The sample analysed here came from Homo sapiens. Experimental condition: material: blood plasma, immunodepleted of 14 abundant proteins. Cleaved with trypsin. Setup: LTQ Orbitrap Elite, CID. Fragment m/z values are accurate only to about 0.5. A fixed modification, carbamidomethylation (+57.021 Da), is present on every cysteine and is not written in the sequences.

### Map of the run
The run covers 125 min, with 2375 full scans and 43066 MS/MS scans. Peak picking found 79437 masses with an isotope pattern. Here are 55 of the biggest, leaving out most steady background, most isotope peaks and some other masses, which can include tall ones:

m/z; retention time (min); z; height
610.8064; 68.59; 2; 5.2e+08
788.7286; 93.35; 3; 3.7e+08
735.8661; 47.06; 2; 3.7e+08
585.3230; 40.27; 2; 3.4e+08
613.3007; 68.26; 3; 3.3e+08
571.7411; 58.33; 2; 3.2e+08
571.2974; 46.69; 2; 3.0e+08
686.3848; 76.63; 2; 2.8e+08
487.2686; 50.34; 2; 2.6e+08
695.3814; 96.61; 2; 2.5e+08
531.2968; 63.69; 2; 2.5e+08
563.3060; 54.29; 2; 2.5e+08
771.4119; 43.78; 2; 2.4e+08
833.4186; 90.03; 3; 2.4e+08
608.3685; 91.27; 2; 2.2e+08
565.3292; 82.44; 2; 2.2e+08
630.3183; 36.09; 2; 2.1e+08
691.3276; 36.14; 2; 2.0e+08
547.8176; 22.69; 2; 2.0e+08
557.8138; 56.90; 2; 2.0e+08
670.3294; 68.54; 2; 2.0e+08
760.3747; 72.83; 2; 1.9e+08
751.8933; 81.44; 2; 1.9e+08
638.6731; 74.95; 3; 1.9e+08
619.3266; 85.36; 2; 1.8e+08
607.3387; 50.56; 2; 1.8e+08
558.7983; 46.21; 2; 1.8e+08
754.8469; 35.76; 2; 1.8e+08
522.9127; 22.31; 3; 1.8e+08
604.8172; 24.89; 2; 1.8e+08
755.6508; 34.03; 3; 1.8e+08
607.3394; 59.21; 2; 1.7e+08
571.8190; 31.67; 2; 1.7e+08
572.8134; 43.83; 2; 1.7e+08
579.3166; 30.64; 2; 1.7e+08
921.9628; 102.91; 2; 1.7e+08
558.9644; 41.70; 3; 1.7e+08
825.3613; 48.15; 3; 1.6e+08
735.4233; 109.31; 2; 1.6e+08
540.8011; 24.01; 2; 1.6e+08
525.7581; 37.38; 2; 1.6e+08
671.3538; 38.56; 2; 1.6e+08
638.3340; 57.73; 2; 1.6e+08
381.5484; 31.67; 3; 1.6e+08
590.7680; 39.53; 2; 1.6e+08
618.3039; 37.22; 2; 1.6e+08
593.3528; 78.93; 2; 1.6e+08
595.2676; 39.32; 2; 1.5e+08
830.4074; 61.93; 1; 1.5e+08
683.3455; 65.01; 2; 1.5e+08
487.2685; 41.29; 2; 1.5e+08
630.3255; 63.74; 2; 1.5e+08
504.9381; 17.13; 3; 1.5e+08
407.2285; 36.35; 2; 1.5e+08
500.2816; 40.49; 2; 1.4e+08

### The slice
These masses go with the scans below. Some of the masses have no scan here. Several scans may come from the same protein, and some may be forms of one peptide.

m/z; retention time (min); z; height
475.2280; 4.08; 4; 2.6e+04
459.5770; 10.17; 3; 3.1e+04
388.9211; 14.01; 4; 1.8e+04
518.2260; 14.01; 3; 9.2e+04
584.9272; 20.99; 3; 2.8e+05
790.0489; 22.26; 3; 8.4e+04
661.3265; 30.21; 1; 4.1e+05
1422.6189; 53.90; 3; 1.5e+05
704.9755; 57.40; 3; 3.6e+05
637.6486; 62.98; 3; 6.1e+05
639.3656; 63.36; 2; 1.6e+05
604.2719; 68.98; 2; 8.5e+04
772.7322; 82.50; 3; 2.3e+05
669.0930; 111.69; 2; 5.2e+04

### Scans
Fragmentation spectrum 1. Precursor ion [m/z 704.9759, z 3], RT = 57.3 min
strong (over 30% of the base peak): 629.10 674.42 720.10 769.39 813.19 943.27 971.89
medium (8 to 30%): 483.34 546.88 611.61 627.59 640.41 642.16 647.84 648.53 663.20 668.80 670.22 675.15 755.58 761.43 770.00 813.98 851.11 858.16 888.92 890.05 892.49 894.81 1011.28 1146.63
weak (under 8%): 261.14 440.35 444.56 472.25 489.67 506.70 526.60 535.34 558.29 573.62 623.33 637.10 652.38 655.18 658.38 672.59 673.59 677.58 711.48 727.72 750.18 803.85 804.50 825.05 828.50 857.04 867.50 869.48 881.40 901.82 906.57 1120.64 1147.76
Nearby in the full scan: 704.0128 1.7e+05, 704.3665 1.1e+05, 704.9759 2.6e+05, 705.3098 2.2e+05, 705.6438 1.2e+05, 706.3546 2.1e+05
Interpreted peaks: y2 +NK (261.14) | y6 (761.43) | y9 +DLM (1120.64) | y12(2+) +GCT (720.10) | y13(2+) +V (769.39) | y14(2+) +S (813.19) | y15(2+) +Y (894.81) | y16(2+) +P (943.27) | y16(3+) (629.10) | y17(2+) +G (971.89) | b7 (675.15) | b5-NH3 (472.25) | b6-H2O (558.29) | b7-NH3 (658.38) | y10(2+) or b12(2+) (611.61) | y7 or b9 (892.49)
Interpretation: GNGPYSVGCTDLMFDHTNK
Reliability: 0.99
Not ruled out: nothing close

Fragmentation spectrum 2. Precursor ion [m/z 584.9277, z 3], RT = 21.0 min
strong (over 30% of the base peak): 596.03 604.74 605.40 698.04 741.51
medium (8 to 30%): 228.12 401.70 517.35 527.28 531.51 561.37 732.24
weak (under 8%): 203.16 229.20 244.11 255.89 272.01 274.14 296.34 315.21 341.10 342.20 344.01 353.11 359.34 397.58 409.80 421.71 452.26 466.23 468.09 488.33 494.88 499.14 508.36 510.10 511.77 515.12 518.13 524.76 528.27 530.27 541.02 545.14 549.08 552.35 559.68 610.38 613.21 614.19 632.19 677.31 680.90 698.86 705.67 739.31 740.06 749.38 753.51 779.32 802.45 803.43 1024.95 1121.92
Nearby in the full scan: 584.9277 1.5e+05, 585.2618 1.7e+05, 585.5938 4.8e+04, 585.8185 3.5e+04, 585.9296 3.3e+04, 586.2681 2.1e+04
Interpreted peaks: y6 (802.45) | y6(2+) (401.70) | y7(2+) +T (452.26) | y9(2+) +SM (561.37) | y10(2+) +S (604.74) | y11(2+) +W (698.04) | y12(2+) +S (741.51) | y13(3+) +Q[Ammonia-loss] (531.51) | b2 +CQ[Ammonia-loss] (272.01) | b4 +SW (545.14) | b5 +S (632.19) | y10-H2O(2+) (596.03) | y12-H2O(2+) (732.24) | b3-H2O (341.10) | b4-H2O (527.28) | a2 (244.11) | a4 or y8(2+) (517.35) | b4-H2O M+1 (528.27)
Interpretation: CQ[Ammonia-loss]SWSSMTPHRHQK
Reliability: 0.90
Not ruled out: nothing close

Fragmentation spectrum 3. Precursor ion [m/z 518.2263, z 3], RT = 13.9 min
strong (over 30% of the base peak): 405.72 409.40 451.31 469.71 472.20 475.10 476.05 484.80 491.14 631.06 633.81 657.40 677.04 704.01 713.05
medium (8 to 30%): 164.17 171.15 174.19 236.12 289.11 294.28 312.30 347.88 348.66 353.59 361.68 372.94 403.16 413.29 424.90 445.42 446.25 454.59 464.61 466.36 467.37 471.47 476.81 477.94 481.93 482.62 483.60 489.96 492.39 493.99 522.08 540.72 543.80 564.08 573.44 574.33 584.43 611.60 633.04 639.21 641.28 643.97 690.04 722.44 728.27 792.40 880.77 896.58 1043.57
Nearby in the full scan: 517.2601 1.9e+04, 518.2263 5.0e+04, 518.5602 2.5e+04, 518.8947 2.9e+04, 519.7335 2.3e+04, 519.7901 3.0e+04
Interpreted peaks: y2 +HR (312.30) | y3 +P (409.40) | y5 +M[Oxidation]T (657.40) | y6(2+) +S (372.94) | y10(2+) (633.04) | y11(2+) +C (713.05) | b2 +KC (289.11) | b5 +QSW[Dioxidation] (722.44) | b5(2+) (361.68) | b7 +SS (896.58) | b8 +M[Oxidation] (1043.57) | b11(2+) +TPH (690.04) | y2-H2O (294.28) | y4-H2O (492.39)
Interpretation: KCQSW[Dioxidation]SSM[Oxidation]TPHR
Reliability: 0.85
Not ruled out: none of these (prob. 0.15)

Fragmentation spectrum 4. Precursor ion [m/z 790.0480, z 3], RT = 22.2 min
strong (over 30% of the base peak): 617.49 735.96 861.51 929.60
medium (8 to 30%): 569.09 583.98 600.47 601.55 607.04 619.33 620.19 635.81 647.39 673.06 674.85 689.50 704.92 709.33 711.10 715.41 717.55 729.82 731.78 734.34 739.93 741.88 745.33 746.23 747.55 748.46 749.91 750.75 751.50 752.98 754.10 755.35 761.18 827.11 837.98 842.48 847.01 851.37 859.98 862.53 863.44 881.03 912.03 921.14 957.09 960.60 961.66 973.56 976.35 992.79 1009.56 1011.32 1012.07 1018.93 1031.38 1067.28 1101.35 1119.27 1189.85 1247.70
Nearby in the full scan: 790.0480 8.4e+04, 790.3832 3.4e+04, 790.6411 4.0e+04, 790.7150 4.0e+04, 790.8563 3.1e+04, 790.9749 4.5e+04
Interpreted peaks: y5 (617.49) | y6 +M (748.46) | y7 +I (861.51) | y8 +V (960.60) | y15(2+) (929.60) | y16(2+) +Y (1011.32) | b5 (647.39) | b6 +S (734.34) | b10 (1247.70) | b12(2+) +CV (754.10) | b8-H2O (973.56)
Interpretation: AFQYHSKEQQCVIMAENRK picked at isotope +1
Reliability: 0.65
Not ruled out: AFQYHSKEQQ[Deamidated]CVIMAENRK (prob. 0.10); AFQYHSKEQ[Deamidated]QCVIMAENRK (prob. 0.10); none of these (prob. 0.15)

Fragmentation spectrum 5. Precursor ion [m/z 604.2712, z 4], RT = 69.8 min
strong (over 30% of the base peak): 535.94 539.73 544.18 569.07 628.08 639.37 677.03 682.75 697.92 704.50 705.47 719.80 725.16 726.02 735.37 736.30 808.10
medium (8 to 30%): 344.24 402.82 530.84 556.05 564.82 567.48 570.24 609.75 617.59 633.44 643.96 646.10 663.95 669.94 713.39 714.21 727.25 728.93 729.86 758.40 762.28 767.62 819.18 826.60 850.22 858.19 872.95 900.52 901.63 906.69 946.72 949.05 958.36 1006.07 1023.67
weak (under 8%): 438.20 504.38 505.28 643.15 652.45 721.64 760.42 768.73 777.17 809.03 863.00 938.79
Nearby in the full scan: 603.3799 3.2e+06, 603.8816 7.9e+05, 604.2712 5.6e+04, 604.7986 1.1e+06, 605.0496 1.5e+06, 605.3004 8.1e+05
Interpreted peaks: no ion series assigned
Interpretation: no reliable match

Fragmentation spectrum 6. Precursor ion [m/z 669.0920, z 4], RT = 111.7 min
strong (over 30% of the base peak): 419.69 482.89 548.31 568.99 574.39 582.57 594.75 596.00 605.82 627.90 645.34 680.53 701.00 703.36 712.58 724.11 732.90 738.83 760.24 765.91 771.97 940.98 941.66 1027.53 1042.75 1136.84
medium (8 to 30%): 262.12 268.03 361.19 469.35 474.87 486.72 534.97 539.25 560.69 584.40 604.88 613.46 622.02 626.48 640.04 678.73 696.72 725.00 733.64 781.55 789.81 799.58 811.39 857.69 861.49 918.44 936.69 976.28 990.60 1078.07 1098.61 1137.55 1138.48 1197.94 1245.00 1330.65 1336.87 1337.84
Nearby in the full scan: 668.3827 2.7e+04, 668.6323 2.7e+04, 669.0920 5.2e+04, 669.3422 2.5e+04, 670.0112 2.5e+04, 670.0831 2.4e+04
Interpreted peaks: y2 +DK (262.12) | y3 +V (361.19) | y5 +NV (574.39) | y6 +A (645.34) | y9 +TN[Ammonia-loss]F (990.60) | y10 +F (1137.55) | y12 +SL (1337.84) | y13(2+) +Q (733.64) | y14(2+) +L (789.81) | y17(2+) +DEE (976.28) | b7(2+) (419.69) | b9(2+) +EE (548.31) | b10(2+) +L (604.88) | b11 +Q (1336.87) | b12(2+) +S (712.58) | b16(2+) (941.66) | b18(3+) +FA (701.00) | b19(3+) +N (738.83) | b20(3+) +V (771.97) | b19-H2O(2+) (1098.61)
Interpretation: LKHELTDEELQSLFTN[Ammonia-loss]FANVVDK
Reliability: 0.55
Not ruled out: LKHELTDEELQ[Ammonia-loss]SLFTNFANVVDK (prob. 0.15); none of these (prob. 0.30)
The doubt is over which residue is modified.

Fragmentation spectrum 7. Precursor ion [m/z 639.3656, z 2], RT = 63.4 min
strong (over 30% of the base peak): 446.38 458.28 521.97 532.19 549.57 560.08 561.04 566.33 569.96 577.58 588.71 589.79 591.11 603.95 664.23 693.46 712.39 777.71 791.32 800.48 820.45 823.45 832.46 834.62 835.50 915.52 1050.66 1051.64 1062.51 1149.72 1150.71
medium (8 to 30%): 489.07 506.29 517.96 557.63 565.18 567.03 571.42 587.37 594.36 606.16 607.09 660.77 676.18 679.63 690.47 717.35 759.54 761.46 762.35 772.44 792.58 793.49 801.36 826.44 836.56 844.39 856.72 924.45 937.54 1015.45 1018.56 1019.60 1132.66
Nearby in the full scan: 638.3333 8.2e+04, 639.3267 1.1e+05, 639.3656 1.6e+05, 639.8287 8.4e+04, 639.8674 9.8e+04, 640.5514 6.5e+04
Interpreted peaks: y3 +WIK (446.38) | y6 +YVD (823.45) | y7 +N (937.54) | y8 +L (1050.66) | y9 +V (1149.72) | b6 (717.35) | b7 +D (832.46) | b8 +W (1018.56) | y9-NH3 (1132.66) | b8 M+1 (1019.60) | y8 M+1 (1051.64)
Interpretation: KVLNYVDWIK
Reliability: 0.99
Not ruled out: nothing close

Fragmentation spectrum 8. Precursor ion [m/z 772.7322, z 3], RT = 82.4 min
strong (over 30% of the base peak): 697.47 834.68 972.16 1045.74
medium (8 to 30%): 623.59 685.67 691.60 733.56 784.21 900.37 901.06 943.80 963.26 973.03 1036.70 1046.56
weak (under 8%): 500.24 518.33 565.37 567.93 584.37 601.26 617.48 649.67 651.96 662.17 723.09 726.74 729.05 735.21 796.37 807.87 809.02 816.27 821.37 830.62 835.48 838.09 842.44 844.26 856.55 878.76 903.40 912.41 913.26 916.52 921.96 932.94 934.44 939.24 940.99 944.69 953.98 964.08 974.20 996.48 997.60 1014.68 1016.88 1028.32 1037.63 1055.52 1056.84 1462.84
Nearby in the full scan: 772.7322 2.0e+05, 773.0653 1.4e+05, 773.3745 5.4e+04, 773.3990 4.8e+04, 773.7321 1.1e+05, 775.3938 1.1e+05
Interpreted peaks: y7 (796.37) | y9 +NS (997.60) | y13(2+) (733.56) | y14(2+) +T (784.21) | y15(2+) +T (834.68) | y16(2+) +M (900.37) | y18(2+) +GS (972.16) | y19(2+) +F (1045.74) | y19(3+) (697.47) | b5 (518.33) | y18-H2O(2+) (963.26) | y19-H2O(2+) (1036.70) | y19-H2O(3+) (691.60) | b5-H2O (500.24) | y17(2+) or b17(2+) (943.80)
Interpretation: LLFGSMTTPANWNSPLRPGEK
Reliability: 0.90
Not ruled out: nothing close

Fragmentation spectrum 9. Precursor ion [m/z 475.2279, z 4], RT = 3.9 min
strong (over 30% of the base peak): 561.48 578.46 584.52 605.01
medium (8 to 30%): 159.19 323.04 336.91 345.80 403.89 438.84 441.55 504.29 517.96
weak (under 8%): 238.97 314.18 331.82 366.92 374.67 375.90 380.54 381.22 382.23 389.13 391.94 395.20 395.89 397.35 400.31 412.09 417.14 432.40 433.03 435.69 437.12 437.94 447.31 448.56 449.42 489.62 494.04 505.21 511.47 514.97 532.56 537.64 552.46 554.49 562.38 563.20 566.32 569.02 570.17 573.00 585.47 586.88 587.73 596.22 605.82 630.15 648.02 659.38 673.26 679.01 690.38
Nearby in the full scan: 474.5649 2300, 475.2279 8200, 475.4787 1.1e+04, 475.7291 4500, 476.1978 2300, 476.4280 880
Compared with scan 2, the neutral mass is about 145.12 Da heavier. Recurring here: that scan's y9(2+) and y10(2+). Shifted by that mass: scan 2's b2 to 417.14 (b3 here), b4 to 690.38 (b5 here).
Interpreted peaks: y8(2+) (517.96) | y9(2+) +S (561.48) | y10(2+) +S (605.01) | y10(3+) (403.89) | b3 +KCQ (417.14) | b4 +S (504.29) | b5 +W (690.38) | b5(2+) or y8(3+) (345.80) | immonium W (159.19) | b4 M+1 (505.21)
Interpretation: KCQSWSSMTPHRHQK
Reliability: 0.95
Not ruled out: nothing close

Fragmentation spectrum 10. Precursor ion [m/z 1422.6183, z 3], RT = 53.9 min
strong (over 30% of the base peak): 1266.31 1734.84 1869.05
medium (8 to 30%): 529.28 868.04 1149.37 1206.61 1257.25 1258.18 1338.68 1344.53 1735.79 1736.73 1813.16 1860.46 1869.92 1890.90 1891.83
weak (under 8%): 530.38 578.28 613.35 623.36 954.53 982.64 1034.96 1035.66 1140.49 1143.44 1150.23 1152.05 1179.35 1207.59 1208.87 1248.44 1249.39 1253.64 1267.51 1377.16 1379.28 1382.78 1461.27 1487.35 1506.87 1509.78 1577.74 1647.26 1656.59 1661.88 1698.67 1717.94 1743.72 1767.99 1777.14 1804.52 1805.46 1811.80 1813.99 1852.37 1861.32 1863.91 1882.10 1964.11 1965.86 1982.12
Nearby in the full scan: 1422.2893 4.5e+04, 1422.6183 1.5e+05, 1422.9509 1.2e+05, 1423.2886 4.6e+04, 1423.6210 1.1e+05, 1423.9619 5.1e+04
Interpreted peaks: y4 (529.28) | y12 (1509.78) | y14 +PQ (1734.84) | y14(2+) (868.04) | y16(2+) +ND (982.64) | y30(2+) (1813.16) | y31(2+) +H (1882.10) | y34(3+) +PAT (1344.53) | b9 (954.53) | b12 +GLE (1253.64) | b13 +E (1382.78) | b20(2+) (1152.05) | b22(2+) +ND (1266.31) | b24(2+) +PQ (1379.28) | b31(2+) (1811.80) | b32(2+) +D (1869.05) | b6-H2O (623.36) | b32-H2O(2+) (1860.46) | a6 (613.35) | y10-NH3 or y34-H2O(3+) (1338.68) | y4 M+1 (530.38) | y14 M+1 (1735.79)
Interpretation: FSPATHPSEGLEENYCRN[Deamidated]PDNDPQGPWCYTTDPEKR
Reliability: 0.40
Not ruled out: FSPATHPSEGLEEN[Deamidated]YCRNPDNDPQGPWCYTTDPEKR (prob. 0.35); FSPATHPSEGLEENYCRNPDNDPQGPWCYTTDPEKR picked at isotope +1 (prob. 0.10); none of these (prob. 0.15)

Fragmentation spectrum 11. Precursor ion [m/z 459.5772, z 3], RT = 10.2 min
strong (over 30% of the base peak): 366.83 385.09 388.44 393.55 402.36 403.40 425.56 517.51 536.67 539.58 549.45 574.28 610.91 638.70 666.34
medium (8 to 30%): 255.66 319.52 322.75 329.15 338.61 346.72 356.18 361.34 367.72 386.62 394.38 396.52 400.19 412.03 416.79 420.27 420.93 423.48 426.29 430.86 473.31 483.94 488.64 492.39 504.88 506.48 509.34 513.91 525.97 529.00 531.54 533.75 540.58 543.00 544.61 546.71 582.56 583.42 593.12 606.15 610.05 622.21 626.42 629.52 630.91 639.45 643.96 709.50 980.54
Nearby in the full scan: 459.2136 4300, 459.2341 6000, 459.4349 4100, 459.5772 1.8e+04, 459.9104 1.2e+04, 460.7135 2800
Interpreted peaks: y3 +KVR (402.36) | y4 +D (517.51) | y5 +G (574.28) | y6(2+) +H (356.18) | y7(2+) +G (385.09) | y9(2+) +RF (536.67) | y10(2+) +F (610.05) | y11(2+) +G (638.70) | b6 (666.34) | b8(2+) +HG (430.86) | b9(2+) +D (488.64)
Interpretation: TGFRFGHGDKVR
Reliability: 0.99
Not ruled out: nothing close

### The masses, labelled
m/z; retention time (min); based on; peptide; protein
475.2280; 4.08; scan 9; KCQSWSSMTPHRHQK; PLG
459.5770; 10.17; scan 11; TGFRFGHGDKVR; C2
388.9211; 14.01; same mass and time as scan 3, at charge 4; KCQSW[Dioxidation]SSM[Oxidation]TPHR; PLG
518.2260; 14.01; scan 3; KCQSW[Dioxidation]SSM[Oxidation]TPHR; PLG
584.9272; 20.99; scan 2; CQ[Ammonia-loss]SWSSMTPHRHQK; PLG
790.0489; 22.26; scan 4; AFQYHSKEQQCVIMAENRK picked at isotope +1 (modification uncertain); PLG (or a close relative)
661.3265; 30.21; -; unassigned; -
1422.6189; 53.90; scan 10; FSPATHPSEGLEENYCRN[Deamidated]PDNDPQGPWCYTTDPEKR (only a guess); PLG, if the peptide is right
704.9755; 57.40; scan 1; GNGPYSVGCTDLMFDHTNK; PLA2G7
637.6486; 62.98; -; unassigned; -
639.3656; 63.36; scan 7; KVLNYVDWIK; C1R
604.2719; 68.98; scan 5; unassigned; -
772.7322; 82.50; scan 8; LLFGSMTTPANWNSPLRPGEK; PLA2G7
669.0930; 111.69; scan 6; LKHELTDEELQSLFTN[Ammonia-loss]FANVVDK (uncertain); AFM, if the peptide is right

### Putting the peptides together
- Scans 1 and 8: 2 peptides of Platelet-activating factor acetylhydrolase (PLA2G7, Q13093). These scans cover residues 59-77 and 123-143 of its 441 residues.
- Scans 2, 3, 4 and 9: 4 peptides of Plasminogen (PLG, P00747). These scans cover residues 63-81 and 397-411 of its 810 residues. 1 of the peptides could also come from a close relative. Scan 10 may belong here too.